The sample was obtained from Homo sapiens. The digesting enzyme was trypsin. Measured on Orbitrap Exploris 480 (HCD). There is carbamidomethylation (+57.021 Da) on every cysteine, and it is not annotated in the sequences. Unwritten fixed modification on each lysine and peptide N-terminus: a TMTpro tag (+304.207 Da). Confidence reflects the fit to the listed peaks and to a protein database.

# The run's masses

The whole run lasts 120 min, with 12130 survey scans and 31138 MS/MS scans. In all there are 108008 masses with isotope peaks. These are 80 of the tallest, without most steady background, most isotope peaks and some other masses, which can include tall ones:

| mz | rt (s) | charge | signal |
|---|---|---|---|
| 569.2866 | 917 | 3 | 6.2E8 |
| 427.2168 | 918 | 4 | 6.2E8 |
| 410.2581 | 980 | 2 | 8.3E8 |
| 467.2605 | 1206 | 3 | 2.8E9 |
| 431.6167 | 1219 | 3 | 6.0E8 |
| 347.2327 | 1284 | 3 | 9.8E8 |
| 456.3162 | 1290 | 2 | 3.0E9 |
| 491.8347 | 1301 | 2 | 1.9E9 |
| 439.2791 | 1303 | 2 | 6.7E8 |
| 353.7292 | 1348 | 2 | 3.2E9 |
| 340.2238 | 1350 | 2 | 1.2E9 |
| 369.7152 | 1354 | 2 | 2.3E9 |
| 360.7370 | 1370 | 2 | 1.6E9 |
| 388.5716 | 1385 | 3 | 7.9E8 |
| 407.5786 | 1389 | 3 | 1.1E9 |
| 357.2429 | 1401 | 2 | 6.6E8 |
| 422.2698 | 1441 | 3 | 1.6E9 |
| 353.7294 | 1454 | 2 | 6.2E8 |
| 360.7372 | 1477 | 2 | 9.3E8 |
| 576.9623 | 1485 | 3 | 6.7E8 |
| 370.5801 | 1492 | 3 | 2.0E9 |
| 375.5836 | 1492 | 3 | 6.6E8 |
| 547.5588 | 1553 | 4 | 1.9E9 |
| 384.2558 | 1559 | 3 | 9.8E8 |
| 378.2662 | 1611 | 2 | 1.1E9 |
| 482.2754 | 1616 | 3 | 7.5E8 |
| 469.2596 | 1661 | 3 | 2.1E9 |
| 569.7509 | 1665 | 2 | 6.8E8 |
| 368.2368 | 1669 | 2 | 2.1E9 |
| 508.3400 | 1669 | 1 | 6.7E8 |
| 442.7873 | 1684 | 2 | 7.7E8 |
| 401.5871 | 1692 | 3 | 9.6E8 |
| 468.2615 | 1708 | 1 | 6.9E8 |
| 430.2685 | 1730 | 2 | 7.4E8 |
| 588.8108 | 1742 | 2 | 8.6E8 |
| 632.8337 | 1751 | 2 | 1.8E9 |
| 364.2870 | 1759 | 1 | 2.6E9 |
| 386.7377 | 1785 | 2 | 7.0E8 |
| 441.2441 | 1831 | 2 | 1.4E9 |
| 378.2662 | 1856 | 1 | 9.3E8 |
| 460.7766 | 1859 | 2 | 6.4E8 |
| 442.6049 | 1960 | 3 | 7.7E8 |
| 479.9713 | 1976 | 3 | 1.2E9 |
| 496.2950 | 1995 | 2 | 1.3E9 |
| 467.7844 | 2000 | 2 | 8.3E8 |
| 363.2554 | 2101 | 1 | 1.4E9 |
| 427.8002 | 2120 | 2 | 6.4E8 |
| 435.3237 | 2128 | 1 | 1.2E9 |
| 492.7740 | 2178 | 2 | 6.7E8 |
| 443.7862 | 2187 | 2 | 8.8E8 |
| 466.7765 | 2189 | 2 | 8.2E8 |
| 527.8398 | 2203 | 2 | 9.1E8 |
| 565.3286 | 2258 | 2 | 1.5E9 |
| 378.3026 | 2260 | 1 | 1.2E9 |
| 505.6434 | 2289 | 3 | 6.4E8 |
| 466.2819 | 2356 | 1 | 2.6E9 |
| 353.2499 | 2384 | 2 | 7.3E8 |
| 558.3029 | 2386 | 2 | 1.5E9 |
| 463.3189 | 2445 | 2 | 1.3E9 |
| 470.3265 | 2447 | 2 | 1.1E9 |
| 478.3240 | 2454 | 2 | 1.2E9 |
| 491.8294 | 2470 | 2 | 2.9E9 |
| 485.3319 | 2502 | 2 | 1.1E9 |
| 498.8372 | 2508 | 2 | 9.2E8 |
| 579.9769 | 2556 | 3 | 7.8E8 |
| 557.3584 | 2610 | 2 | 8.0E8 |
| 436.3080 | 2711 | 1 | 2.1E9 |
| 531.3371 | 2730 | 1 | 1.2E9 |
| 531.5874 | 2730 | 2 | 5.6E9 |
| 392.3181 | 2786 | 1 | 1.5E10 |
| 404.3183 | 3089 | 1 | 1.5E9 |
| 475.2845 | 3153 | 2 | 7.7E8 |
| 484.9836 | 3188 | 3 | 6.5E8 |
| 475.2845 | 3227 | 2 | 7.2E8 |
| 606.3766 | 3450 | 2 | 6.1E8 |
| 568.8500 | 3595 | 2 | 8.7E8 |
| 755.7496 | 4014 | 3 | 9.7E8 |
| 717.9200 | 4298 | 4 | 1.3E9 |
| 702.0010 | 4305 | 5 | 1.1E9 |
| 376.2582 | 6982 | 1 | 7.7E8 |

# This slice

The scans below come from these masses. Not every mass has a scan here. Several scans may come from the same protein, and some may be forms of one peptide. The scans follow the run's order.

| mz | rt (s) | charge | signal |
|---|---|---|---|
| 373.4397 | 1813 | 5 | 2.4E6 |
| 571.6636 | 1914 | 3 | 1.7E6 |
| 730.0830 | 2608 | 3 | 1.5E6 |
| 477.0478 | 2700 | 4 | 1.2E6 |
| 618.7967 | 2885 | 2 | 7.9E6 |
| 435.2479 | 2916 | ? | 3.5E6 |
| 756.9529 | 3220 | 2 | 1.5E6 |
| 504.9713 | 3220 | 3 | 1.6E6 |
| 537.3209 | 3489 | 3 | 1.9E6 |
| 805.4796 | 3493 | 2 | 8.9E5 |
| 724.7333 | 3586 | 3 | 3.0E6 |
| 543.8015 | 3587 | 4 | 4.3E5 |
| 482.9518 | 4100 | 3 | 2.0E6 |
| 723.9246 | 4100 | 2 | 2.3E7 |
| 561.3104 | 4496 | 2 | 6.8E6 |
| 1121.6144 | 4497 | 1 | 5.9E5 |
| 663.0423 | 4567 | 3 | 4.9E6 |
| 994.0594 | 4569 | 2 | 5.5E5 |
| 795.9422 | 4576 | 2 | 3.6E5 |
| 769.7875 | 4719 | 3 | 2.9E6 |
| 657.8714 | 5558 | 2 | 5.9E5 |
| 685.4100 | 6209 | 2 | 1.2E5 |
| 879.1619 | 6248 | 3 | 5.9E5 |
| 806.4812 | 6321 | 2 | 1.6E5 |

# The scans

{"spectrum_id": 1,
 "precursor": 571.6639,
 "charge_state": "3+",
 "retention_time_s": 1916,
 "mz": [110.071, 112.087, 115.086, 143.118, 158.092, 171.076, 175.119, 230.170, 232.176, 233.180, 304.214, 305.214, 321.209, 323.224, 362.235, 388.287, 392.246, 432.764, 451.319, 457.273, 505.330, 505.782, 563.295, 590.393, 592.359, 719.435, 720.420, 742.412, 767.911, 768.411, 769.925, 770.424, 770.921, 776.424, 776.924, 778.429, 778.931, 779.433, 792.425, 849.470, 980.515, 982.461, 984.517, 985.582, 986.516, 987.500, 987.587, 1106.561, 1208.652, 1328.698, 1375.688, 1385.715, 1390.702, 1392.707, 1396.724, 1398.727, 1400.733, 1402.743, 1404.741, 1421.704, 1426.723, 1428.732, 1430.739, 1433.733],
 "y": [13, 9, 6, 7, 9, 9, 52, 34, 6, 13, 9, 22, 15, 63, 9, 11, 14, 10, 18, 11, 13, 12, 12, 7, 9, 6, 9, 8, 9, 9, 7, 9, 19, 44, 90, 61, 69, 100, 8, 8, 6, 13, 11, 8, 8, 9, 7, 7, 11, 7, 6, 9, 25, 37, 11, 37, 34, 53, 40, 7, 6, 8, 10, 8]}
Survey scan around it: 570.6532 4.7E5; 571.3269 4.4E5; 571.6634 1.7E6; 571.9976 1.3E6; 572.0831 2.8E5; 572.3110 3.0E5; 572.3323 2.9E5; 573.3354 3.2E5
Interpreted peaks:
- 175.12: y(1)
- 304.21: y(2)(2+)
- 432.76: y(4)(2+)
- 1208.65: y(7)
- 392.25: b(1)
- 505.33: b(2)
- 592.36: b(3)
- 720.42: b(4)
- 849.47: b(5)
- 1106.56: b(7)
- 158.09: y(1)-NH3
- 590.39: y(2)-NH3
- 719.44: y(3)-NH3
- 112.09: R-NH3 immonium
- 305.21: intact tag
Peptide call: SISQEQEKR [90%]
From: TBC1 domain family member 15 (TBC1D15, Q8TC07)

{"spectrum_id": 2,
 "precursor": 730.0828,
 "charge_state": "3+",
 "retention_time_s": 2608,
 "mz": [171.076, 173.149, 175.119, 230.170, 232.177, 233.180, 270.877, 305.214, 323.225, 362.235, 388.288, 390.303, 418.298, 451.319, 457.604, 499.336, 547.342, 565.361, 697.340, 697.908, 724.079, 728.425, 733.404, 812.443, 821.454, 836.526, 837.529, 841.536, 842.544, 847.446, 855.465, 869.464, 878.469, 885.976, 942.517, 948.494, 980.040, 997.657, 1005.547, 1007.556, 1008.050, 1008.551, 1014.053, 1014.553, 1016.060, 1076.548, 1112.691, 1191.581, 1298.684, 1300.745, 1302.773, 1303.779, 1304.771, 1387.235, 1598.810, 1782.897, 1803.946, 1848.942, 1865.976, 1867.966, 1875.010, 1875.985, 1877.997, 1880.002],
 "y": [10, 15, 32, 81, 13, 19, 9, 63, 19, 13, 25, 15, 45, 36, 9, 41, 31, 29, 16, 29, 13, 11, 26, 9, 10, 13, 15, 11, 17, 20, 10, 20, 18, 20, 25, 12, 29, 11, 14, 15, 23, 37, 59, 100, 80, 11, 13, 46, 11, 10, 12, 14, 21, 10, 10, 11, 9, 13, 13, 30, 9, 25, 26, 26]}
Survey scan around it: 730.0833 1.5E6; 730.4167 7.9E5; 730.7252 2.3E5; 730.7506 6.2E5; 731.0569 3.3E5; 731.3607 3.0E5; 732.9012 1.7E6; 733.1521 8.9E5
Interpreted peaks:
- 451.32: y(1)
- 565.36: y(2)
- 997.66: y(3)
- 499.34: y(3)(2+)
- 1112.69: y(4)
- 728.43: y(7)(2+)
- 821.45: y(9)(2+)
- 885.98: y(10)(2+)
- 418.30: b(1)
- 547.34: b(2)
- 733.40: b(4)
- 847.45: b(5)
- 948.49: b(6)
- 1076.55: b(7)
- 1191.58: b(8)
- 812.44: b(9)(2+)
- 869.46: b(10)(2+)
- 390.30: a(1)
- 724.08: parent-H2O(3+)
- 305.21: intact tag
Peptide call: LEGENTQDKNK [99%]
From: Staphylococcal nuclease domain-containing protein 1 (SND1, Q7KZF4)

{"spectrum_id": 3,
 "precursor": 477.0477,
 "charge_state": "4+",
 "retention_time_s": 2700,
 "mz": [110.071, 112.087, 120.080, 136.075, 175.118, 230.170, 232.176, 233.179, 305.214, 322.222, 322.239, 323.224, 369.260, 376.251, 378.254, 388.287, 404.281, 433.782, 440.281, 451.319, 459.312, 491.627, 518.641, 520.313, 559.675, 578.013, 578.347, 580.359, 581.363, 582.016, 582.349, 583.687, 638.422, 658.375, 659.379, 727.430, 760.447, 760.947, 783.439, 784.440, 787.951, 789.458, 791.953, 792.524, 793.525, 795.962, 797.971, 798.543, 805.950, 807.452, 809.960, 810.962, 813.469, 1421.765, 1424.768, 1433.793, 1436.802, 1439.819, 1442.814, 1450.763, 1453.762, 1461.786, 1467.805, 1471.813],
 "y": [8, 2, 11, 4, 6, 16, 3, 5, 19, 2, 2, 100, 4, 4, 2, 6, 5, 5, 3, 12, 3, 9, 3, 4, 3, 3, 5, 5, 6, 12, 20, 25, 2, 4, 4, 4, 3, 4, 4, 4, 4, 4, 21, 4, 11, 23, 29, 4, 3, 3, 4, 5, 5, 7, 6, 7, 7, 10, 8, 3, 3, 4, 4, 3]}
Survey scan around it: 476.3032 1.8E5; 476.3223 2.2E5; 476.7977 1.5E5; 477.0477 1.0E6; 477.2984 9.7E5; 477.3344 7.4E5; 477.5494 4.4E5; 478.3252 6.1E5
Interpreted peaks:
- 451.32: y(1)
- 580.36: y(2)
- 727.43: y(3)
- 520.31: y(6)(2+)
- 369.26: b(1)(2+)
- 433.78: b(2)(2+)
- 581.36: b(5)-NH3(2+)
- 112.09: R-NH3 immonium
- 120.08: F immonium
- 305.21: intact tag
Peptide call: KEVGRFEK [90%]
From: Sorting nexin-2 (SNX2, O60749)

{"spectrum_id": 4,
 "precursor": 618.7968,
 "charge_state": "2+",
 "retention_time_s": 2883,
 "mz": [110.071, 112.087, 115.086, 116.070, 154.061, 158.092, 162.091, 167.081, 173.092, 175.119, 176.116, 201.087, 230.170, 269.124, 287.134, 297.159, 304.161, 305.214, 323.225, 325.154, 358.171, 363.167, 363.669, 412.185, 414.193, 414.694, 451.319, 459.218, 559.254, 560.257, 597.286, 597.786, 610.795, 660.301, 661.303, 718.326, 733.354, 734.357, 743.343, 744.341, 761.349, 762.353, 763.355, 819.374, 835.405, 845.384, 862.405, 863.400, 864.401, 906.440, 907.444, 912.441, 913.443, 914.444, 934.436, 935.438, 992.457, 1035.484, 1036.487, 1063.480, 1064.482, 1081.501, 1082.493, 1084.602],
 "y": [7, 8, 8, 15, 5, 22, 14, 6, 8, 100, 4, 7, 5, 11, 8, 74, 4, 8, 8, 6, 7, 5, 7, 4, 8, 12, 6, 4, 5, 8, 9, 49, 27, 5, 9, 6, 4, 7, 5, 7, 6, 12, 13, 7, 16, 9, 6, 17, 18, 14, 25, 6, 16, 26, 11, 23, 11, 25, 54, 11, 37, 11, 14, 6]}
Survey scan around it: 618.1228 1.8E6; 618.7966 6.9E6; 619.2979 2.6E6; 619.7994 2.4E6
Interpreted peaks: no ion series assigned
Peptide call: unidentified

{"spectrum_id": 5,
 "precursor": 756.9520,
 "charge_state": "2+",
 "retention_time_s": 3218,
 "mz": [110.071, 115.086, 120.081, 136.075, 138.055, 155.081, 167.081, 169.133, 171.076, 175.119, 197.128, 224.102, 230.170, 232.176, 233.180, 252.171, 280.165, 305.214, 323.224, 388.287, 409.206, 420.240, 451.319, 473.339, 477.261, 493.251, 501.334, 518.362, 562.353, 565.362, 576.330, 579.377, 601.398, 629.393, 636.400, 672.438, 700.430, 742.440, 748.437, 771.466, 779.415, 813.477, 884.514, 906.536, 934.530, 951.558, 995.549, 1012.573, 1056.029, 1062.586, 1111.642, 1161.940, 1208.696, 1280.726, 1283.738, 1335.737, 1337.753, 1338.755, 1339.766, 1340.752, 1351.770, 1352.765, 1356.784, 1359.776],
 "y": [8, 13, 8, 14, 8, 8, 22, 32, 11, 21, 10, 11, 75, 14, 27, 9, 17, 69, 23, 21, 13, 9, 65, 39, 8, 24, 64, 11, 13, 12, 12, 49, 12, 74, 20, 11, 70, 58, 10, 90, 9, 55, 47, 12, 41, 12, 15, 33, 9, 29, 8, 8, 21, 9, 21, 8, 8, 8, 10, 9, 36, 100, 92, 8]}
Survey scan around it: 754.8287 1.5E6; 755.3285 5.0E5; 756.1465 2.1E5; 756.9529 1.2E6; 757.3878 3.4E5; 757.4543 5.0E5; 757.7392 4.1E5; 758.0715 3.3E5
Interpreted peaks:
- 451.32: y(1)
- 579.38: y(2)
- 742.44: y(3)
- 813.48: y(4)
- 884.51: y(5)
- 1012.57: y(6)
- 1111.64: y(7)
- 501.33: b(2)
- 629.39: b(3)
- 700.43: b(4)
- 771.47: b(5)
- 934.53: b(6)
- 1062.59: b(7)
- 562.35: y(2)-NH3
- 995.55: y(6)-NH3
- 473.34: a(2)
- 601.40: a(3)
- 672.44: a(4)
- 906.54: a(6)
- 748.44: parent-NH3(2+)
- 136.08: Y immonium
- 305.21: intact tag
Peptide call: PVQAAYQK [99%]
From: Hemoglobin subunit beta (HBB, P68871) (or a close relative)

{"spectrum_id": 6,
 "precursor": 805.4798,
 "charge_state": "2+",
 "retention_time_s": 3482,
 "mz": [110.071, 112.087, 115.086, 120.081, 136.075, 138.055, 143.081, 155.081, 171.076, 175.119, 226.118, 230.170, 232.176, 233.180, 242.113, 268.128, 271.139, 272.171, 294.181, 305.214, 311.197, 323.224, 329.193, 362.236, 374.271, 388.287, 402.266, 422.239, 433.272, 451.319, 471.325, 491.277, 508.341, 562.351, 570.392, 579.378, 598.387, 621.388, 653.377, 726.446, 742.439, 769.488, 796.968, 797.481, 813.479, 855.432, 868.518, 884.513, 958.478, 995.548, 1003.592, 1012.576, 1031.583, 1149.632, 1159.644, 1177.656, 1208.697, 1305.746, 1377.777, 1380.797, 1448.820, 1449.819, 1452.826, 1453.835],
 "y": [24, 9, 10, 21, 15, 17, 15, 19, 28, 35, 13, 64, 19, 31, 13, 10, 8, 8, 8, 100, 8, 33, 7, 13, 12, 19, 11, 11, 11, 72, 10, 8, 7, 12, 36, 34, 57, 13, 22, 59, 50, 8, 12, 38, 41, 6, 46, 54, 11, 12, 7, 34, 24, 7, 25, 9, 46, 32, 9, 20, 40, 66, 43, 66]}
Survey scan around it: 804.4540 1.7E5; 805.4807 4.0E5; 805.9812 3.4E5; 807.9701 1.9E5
Relative to scan 5, this peptide measures about 97.06 Da heavier. Shared peaks include scan 5's y(1), y(2), y(3), y(4), y(5) and y(6). Moved by the same mass: scan 5's b(2) to 598.39 (b(3) here), b(3) to 726.45 (b(4) here), b(4) to 797.48 (b(5) here), b(5) to 868.52 (b(6) here), b(6) to 1031.58 (b(7) here).
Interpreted peaks:
- 451.32: y(1)
- 579.38: y(2)
- 742.44: y(3)
- 813.48: y(4)
- 884.51: y(5)
- 1012.58: y(6)
- 1208.70: y(8)
- 402.27: b(1)
- 598.39: b(3)
- 726.45: b(4)
- 797.48: b(5)
- 868.52: b(6)
- 1031.58: b(7)
- 1159.64: b(8)
- 562.35: y(2)-NH3
- 995.55: y(6)-NH3
- 374.27: a(1)
- 471.33: a(2)
- 570.39: a(3)
- 769.49: a(5)
- 1003.59: a(7)
- 796.97: parent-NH3(2+)
- 115.09: internal AA-CO
- 143.08: internal AA
- 271.14: internal QAA
- 136.08: Y immonium
- 305.21: intact tag
Peptide call: PPVQAAYQK [99%]
From: Hemoglobin subunit beta (HBB, P68871) (or a close relative)

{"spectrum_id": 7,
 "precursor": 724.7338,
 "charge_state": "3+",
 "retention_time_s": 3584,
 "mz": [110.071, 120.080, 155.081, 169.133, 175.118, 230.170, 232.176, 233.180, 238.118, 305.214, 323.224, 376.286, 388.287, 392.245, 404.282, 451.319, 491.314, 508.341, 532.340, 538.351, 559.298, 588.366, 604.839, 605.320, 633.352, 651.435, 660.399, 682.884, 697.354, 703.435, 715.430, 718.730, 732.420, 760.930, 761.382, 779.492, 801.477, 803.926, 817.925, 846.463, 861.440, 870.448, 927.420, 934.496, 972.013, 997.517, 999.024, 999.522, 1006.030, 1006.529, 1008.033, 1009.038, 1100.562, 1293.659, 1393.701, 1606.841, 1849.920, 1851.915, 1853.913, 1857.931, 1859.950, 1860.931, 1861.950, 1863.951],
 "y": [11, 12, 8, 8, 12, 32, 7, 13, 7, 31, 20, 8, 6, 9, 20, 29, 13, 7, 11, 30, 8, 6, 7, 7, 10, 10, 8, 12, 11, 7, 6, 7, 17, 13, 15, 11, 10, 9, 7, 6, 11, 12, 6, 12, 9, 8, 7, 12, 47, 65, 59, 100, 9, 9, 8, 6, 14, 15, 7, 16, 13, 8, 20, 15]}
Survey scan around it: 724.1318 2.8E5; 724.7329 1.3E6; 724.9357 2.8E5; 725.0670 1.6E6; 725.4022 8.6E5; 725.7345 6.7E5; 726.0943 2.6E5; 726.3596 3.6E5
Interpreted peaks:
- 451.32: y(1)
- 538.35: y(2)
- 651.44: y(3)
- 779.49: y(4)
- 404.28: b(1)
- 532.34: b(2)
- 660.40: b(3)
- 846.46: b(5)
- 559.30: b(7)(2+)
- 1393.70: b(9)
- 697.35: b(9)(2+)
- 761.38: b(10)(2+)
- 817.93: b(11)(2+)
- 861.44: b(12)(2+)
- 1100.56: b(7)-NH3
- 376.29: a(1)
- 718.73: parent-H2O(3+)
- 120.08: F immonium
- 305.21: intact tag
Peptide call: VQQGERDFEQISK [99%]
From: Sorting nexin-2 (SNX2, O60749)

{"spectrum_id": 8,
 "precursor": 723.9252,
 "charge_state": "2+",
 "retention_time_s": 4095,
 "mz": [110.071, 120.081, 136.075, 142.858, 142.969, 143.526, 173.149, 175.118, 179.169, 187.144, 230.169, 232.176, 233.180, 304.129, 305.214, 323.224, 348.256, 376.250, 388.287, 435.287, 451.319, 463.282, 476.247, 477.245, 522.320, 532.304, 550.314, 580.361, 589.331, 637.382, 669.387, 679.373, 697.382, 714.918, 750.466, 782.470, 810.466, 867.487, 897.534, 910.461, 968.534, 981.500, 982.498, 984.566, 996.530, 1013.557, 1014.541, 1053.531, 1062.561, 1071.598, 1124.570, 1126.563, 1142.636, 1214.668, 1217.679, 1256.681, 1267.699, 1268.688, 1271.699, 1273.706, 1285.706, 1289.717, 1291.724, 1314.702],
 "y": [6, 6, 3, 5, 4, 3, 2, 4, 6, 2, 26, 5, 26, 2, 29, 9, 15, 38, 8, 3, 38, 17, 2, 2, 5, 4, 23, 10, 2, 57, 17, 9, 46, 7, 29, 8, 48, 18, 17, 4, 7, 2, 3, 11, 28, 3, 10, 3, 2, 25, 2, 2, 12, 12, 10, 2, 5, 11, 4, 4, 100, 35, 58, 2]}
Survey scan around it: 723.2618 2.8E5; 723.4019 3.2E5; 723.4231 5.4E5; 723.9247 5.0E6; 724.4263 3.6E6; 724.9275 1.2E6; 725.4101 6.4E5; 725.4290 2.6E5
Interpreted peaks:
- 451.32: y(1)
- 580.36: y(2)
- 637.38: y(3)
- 750.47: y(4)
- 897.53: y(5)
- 984.57: y(6)
- 1071.60: y(7)
- 376.25: b(1)
- 463.28: b(2)
- 550.31: b(3)
- 697.38: b(4)
- 810.47: b(5)
- 867.49: b(6)
- 996.53: b(7)
- 532.30: b(3)-H2O
- 679.37: b(4)-H2O
- 348.26: a(1)
- 435.29: a(2)
- 522.32: a(3)
- 669.39: a(4)
- 782.47: a(5)
- 968.53: a(7)
- 714.92: parent-H2O(2+)
- 120.08: F immonium
- 305.21: intact tag
Peptide call: ASSFLGEK [99%]
From: Complement C4-B (C4B, P0C0L5)

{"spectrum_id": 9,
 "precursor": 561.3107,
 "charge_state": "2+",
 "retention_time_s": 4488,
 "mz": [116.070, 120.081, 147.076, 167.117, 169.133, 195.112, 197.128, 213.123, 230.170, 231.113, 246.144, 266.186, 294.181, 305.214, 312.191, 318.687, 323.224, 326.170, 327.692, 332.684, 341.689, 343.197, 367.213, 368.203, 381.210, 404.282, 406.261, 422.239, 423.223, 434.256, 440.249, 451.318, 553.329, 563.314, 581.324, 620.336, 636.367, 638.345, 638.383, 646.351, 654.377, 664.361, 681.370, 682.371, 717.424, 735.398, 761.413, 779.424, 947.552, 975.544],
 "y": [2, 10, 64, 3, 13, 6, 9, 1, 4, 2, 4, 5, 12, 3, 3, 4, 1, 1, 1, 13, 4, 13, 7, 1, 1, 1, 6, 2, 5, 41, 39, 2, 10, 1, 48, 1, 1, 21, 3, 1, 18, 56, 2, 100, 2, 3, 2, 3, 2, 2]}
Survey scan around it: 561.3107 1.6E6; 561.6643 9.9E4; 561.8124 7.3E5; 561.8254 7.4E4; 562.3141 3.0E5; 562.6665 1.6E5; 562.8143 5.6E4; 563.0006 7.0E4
Interpreted peaks:
- 147.08: y(1)
- 246.14: y(2)
- 343.20: y(3)
- 440.25: y(4)
- 434.26: b(1)
- 581.32: b(2)
- 682.37: b(3)
- 779.42: b(4)
- 975.54: b(6)
- 326.17: y(3)-NH3
- 422.24: y(4)-H2O
- 423.22: y(4)-NH3
- 563.31: b(2)-H2O
- 664.36: b(3)-H2O
- 761.41: b(4)-H2O
- 406.26: a(1)
- 553.33: a(2)
- 654.38: a(3)
- 947.55: a(6)
- 167.12: internal PP-CO
- 169.13: internal PV-CO
- 195.11: internal PP
- 197.13: internal PV
- 294.18: internal PPV
- 120.08: F immonium
- 305.21: intact tag
Peptide call: EFTPPVQ [99%]
From: Hemoglobin subunit beta (HBB, P68871) (or a close relative)

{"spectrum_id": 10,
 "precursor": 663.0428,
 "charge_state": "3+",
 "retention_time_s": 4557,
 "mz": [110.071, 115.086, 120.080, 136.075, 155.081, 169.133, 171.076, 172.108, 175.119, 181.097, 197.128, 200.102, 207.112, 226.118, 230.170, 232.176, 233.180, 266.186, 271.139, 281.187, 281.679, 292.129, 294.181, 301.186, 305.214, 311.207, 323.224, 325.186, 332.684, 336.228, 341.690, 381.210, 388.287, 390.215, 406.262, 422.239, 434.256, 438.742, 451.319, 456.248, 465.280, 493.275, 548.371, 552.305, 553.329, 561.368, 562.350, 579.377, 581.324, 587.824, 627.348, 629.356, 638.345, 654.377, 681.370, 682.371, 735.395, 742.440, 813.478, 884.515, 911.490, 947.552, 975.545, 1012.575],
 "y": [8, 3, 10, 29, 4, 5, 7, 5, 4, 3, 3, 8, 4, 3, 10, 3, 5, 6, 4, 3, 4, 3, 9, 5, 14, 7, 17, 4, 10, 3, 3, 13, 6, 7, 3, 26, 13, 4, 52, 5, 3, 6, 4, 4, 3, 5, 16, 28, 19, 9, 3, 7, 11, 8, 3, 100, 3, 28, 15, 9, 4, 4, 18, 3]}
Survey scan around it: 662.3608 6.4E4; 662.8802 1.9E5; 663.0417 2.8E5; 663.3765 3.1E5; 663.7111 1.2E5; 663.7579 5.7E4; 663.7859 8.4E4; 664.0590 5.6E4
Compared with scan 6, the neutral mass is about 377.16 Da heavier. The peaks in common include that scan's y(1), y(2), y(3), y(4), y(5) and y(6). Moved by the same mass: scan 6's b(3) to 975.55 (b(6) here).
Interpreted peaks:
- 451.32: y(1)
- 579.38: y(2)
- 742.44: y(3)
- 813.48: y(4)
- 884.52: y(5)
- 1012.58: y(6)
- 434.26: b(1)
- 581.32: b(2)
- 682.37: b(3)
- 975.55: b(6)
- 561.37: y(2)-H2O
- 562.35: y(2)-NH3
- 281.68: y(2)-NH3(2+)
- 406.26: a(1)
- 553.33: a(2)
- 654.38: a(3)
- 947.55: a(6)
- 169.13: internal PV-CO
- 172.11: internal QA-CO
- 197.13: internal PV
- 200.10: internal QA
- 271.14: internal QAA
- 292.13: internal YQ
- 294.18: internal PPV
- 325.19: internal PVQ
- 422.24: internal PPVQ
- 493.28: internal PPVQA
- 120.08: F immonium
- 136.08: Y immonium
- 305.21: intact tag
Peptide call: EFTPPVQAAYQK [99%]
From: Hemoglobin subunit beta (HBB, P68871) (or a close relative)

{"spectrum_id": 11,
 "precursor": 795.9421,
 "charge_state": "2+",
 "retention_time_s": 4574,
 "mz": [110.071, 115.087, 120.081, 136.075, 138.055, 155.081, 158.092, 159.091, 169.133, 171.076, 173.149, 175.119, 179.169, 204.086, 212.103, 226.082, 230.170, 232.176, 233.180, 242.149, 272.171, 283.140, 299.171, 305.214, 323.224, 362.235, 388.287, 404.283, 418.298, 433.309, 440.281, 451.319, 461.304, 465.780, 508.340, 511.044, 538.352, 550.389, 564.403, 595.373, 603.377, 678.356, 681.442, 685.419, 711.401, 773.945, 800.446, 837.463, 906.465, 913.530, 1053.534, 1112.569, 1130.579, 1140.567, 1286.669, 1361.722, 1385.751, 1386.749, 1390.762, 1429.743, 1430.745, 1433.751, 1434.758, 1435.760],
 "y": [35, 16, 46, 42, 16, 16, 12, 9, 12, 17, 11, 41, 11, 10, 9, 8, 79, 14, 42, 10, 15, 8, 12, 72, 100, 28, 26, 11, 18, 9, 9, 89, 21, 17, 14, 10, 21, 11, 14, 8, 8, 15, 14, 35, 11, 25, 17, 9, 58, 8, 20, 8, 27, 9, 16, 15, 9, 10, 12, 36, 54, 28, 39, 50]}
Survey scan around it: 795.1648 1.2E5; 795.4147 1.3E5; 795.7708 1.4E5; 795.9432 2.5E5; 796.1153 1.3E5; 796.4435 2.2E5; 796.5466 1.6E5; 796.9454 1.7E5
Interpreted peaks:
- 451.32: y(1)
- 538.35: y(2)
- 685.42: y(3)
- 800.45: y(4)
- 913.53: y(5)
- 1130.58: y(7)
- 362.24: b(1)
- 461.30: b(2)
- 678.36: b(4)
- 906.47: b(6)
- 1053.53: b(7)
- 1140.57: b(8)
- 1112.57: y(7)-H2O
- 433.31: a(2)
- 120.08: F immonium
- 305.21: intact tag
Peptide call: GVGCLDFSK [99%]
From: Echinoderm microtubule-associated protein-like 4 (EML4, Q9HC35)

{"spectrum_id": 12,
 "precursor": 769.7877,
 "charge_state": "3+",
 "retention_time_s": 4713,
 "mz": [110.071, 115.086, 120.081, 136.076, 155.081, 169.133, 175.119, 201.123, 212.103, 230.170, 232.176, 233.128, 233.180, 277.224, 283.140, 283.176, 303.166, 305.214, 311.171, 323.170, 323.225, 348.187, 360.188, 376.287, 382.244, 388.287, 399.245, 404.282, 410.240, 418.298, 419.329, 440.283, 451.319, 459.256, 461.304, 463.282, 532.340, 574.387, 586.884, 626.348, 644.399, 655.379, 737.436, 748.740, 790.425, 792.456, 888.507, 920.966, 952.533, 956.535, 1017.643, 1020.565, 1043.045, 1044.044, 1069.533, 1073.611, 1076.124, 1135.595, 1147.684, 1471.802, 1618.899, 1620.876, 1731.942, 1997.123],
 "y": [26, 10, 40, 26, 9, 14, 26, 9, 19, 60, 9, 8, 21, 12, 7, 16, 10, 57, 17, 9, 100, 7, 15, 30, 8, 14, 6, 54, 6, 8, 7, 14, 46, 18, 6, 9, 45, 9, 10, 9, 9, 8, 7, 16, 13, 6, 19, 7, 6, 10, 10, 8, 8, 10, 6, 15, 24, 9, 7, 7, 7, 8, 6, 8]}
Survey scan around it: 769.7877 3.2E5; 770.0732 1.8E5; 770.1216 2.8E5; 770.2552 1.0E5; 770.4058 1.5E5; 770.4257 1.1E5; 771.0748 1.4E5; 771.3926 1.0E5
Interpreted peaks:
- 451.32: y(1)
- 644.40: y(5)(2+)
- 888.51: y(9)(2+)
- 952.53: y(10)(2+)
- 404.28: b(1)
- 532.34: b(2)
- 792.46: b(4)
- 1020.57: b(6)
- 376.29: a(1)
- 120.08: F immonium
- 136.08: Y immonium
- 305.21: intact tag
Peptide call: VQPYLDEFQKK [98%]
From: Apolipoprotein A-I (APOA1, P15497, Bos taurus), a common contaminant

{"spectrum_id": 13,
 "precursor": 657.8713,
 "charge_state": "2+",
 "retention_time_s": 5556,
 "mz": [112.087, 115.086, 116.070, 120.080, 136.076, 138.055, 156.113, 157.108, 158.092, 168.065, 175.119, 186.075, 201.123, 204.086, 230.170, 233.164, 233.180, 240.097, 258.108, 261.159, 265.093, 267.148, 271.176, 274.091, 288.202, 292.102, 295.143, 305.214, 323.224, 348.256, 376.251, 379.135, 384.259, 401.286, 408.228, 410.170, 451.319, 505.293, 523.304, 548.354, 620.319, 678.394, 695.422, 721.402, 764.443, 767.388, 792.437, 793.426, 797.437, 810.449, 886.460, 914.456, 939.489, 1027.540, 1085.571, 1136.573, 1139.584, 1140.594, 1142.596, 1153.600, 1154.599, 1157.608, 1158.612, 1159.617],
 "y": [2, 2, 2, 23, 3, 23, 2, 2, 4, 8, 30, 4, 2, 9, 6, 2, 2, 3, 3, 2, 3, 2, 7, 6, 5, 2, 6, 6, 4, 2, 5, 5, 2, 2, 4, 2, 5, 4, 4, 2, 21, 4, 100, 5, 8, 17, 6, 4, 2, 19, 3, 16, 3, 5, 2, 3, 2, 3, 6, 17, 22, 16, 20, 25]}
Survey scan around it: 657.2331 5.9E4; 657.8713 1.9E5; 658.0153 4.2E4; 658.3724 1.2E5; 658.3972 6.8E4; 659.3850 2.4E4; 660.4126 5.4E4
Interpreted peaks:
- 175.12: y(1)
- 288.20: y(2)
- 401.29: y(3)
- 548.35: y(4)
- 695.42: y(5)
- 810.45: y(6)
- 939.49: y(7)
- 376.25: b(1)
- 505.29: b(2)
- 620.32: b(3)
- 767.39: b(4)
- 914.46: b(5)
- 1027.54: b(6)
- 157.11: y(1)-H2O
- 158.09: y(1)-NH3
- 271.18: y(2)-NH3
- 384.26: y(3)-NH3
- 678.39: y(5)-NH3
- 793.43: y(6)-NH3
- 348.26: a(1)
- 886.46: a(5)
- 233.16: internal FI-CO
- 261.16: internal FI
- 267.15: internal FF-CO
- 295.14: internal FF
- 408.23: internal FFI
- 410.17: internal N(deam)FF
- 112.09: R-NH3 immonium
- 120.08: F immonium
- 305.21: intact tag
Peptide call: AEN(deam)FFILR [99%]
From: Actin-related protein 2/3 complex subunit 4 (ARPC4, P59998)

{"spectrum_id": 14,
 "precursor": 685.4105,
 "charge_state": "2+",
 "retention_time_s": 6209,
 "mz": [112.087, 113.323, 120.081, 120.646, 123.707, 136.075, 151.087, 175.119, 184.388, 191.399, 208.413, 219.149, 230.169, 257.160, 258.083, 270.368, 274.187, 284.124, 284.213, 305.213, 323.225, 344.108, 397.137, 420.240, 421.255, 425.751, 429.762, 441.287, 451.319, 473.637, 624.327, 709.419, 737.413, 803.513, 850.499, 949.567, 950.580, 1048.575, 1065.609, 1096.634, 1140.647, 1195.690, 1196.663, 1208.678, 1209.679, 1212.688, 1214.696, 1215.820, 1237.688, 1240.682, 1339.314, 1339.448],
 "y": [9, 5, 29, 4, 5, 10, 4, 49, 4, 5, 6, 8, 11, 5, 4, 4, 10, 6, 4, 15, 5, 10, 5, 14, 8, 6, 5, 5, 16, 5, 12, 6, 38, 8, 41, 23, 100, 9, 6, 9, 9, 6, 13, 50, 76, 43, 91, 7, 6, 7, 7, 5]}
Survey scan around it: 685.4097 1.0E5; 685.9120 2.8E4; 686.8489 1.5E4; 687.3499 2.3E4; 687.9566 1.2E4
Interpreted peaks:
- 175.12: y(1)
- 274.19: y(2)
- 421.26: y(3)
- 803.51: y(7)
- 950.58: y(8)
- 420.24: b(1)
- 624.33: b(3)
- 737.41: b(4)
- 850.50: b(5)
- 949.57: b(6)
- 1096.63: b(7)
- 257.16: y(2)-NH3
- 709.42: a(4)
- 112.09: R-NH3 immonium
- 120.08: F immonium
- 305.21: intact tag
Peptide call: DFGLLVFVR [99%]
From: DNA-dependent protein kinase catalytic subunit (PRKDC, P78527)

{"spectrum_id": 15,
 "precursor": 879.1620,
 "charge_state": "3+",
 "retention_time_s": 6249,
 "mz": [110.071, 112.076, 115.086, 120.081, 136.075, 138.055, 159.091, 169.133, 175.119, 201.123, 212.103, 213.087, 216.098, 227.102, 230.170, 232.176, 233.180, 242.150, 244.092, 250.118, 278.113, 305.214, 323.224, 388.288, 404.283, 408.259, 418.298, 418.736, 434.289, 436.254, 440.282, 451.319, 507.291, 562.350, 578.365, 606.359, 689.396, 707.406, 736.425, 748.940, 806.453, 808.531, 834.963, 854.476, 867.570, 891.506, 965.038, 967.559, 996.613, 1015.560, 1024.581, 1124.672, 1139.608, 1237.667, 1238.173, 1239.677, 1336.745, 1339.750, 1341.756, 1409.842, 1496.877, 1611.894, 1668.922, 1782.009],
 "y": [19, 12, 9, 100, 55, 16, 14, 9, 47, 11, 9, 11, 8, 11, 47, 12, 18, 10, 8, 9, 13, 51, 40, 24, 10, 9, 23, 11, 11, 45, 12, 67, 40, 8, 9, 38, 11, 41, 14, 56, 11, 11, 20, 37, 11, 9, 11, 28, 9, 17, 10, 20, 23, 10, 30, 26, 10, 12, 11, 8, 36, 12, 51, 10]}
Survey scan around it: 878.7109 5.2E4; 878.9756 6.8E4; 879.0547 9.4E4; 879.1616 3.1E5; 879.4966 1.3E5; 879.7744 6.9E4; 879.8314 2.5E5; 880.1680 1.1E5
Interpreted peaks:
- 175.12: y(1)
- 867.57: y(4)
- 434.29: y(4)(2+)
- 996.61: y(5)
- 1124.67: y(6)
- 1409.84: y(9)
- 1496.88: y(10)
- 748.94: y(10)(2+)
- 1611.89: y(11)
- 806.45: y(11)(2+)
- 1668.92: y(12)
- 834.96: y(12)(2+)
- 1782.01: y(13)
- 891.51: y(13)(2+)
- 965.04: y(14)(2+)
- 1015.56: y(15)(2+)
- 436.25: b(1)
- 507.29: b(2)
- 606.36: b(3)
- 707.41: b(4)
- 854.48: b(5)
- 967.56: b(6)
- 1024.58: b(7)
- 1139.61: b(8)
- 689.40: b(4)-H2O
- 408.26: a(1)
- 578.37: a(3)
- 201.12: internal VT
- 242.15: internal IQ
- 120.08: F immonium
- 305.21: intact tag
Peptide call: MAVTFIGN(deam)STAIQELFKR [99%]
From: Tubulin beta chain (TUBB, P07437)

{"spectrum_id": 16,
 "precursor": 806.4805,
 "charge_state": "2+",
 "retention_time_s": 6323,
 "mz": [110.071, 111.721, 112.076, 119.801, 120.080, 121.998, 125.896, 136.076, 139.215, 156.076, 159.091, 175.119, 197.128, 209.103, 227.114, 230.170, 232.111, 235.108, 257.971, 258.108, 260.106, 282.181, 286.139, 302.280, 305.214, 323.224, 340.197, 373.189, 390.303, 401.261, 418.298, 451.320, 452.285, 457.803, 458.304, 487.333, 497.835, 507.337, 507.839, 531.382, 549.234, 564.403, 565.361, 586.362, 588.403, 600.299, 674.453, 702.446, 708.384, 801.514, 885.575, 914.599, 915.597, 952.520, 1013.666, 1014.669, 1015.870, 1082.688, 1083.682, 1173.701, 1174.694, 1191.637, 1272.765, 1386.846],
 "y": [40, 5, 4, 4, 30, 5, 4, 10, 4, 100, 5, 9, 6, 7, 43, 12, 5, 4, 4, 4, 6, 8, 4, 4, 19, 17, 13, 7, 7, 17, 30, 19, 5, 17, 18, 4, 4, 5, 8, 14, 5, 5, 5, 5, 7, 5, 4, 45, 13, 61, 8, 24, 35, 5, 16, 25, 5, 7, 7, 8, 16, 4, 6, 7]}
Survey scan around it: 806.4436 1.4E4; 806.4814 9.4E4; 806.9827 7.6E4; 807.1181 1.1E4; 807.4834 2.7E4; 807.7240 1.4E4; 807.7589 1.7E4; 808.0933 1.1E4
Interpreted peaks:
- 156.08: y(1)
- 227.11: y(2)
- 340.20: y(3)
- 418.30: b(1)
- 531.38: b(2)
- 588.40: b(3)
- 702.45: b(4)
- 801.51: b(5)
- 914.60: b(6)
- 1013.67: b(7)
- 1173.70: b(8)
- 1272.77: b(9)
- 209.10: y(2)-H2O
- 390.30: a(1)
- 674.45: a(4)
- 232.11: internal VC-CO
- 260.11: internal VC
- 373.19: internal LVC
- 110.07: H immonium
- 305.21: intact tag
Peptide call: LLGNVLVCVLAH [99%]
From: Hemoglobin subunit beta (HBB, P68871) (or a close relative)

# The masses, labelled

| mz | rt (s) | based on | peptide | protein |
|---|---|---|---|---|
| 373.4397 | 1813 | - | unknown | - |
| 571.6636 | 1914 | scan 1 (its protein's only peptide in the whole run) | SISQEQEKR | TBC1D15 (rests on one peptide) |
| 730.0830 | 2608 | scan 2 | LEGENTQDKNK | SND1 |
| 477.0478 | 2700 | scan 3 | KEVGRFEK | SNX2 |
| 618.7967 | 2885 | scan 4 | unknown | - |
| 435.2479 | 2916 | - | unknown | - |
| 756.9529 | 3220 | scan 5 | PVQAAYQK | HBB (or a close relative) |
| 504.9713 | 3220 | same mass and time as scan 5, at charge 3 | PVQAAYQK | HBB (or a close relative) |
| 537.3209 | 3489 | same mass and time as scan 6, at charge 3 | PPVQAAYQK | HBB (or a close relative) |
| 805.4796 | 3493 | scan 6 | PPVQAAYQK | HBB (or a close relative) |
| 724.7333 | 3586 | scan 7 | VQQGERDFEQISK | SNX2 |
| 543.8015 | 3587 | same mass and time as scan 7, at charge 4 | VQQGERDFEQISK | SNX2 |
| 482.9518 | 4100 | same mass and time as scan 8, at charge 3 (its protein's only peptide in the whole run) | ASSFLGEK | C4B (rests on one peptide) |
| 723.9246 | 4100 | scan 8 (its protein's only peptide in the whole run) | ASSFLGEK | C4B (rests on one peptide) |
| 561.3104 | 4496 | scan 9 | EFTPPVQ | HBB (or a close relative) |
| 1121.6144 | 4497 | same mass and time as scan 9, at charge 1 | EFTPPVQ | HBB (or a close relative) |
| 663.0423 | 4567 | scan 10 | EFTPPVQAAYQK | HBB (or a close relative) |
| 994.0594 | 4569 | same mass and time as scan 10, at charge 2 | EFTPPVQAAYQK | HBB (or a close relative) |
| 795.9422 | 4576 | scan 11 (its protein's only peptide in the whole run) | GVGCLDFSK | EML4 (rests on one peptide) |
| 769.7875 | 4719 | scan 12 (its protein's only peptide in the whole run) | VQPYLDEFQKK | APOA1 of Bos taurus, a contaminant (rests on one peptide) |
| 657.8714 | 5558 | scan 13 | AEN(deam)FFILR | ARPC4 |
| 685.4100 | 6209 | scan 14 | DFGLLVFVR | PRKDC |
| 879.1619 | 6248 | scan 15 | MAVTFIGN(deam)STAIQELFKR | TUBB |
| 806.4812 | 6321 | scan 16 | LLGNVLVCVLAH | HBB (or a close relative) |

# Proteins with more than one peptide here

- Scans 3 and 7: 2 peptides of Sorting nexin-2 (SNX2, O60749). These scans cover residues 457-469 and 473-480 of its 519 residues.
- Scans 5, 6, 9, 10 and 16: 5 peptides of Hemoglobin subunit beta (HBB, P68871). These scans cover residues 106-117 and 122-133 of its 147 residues.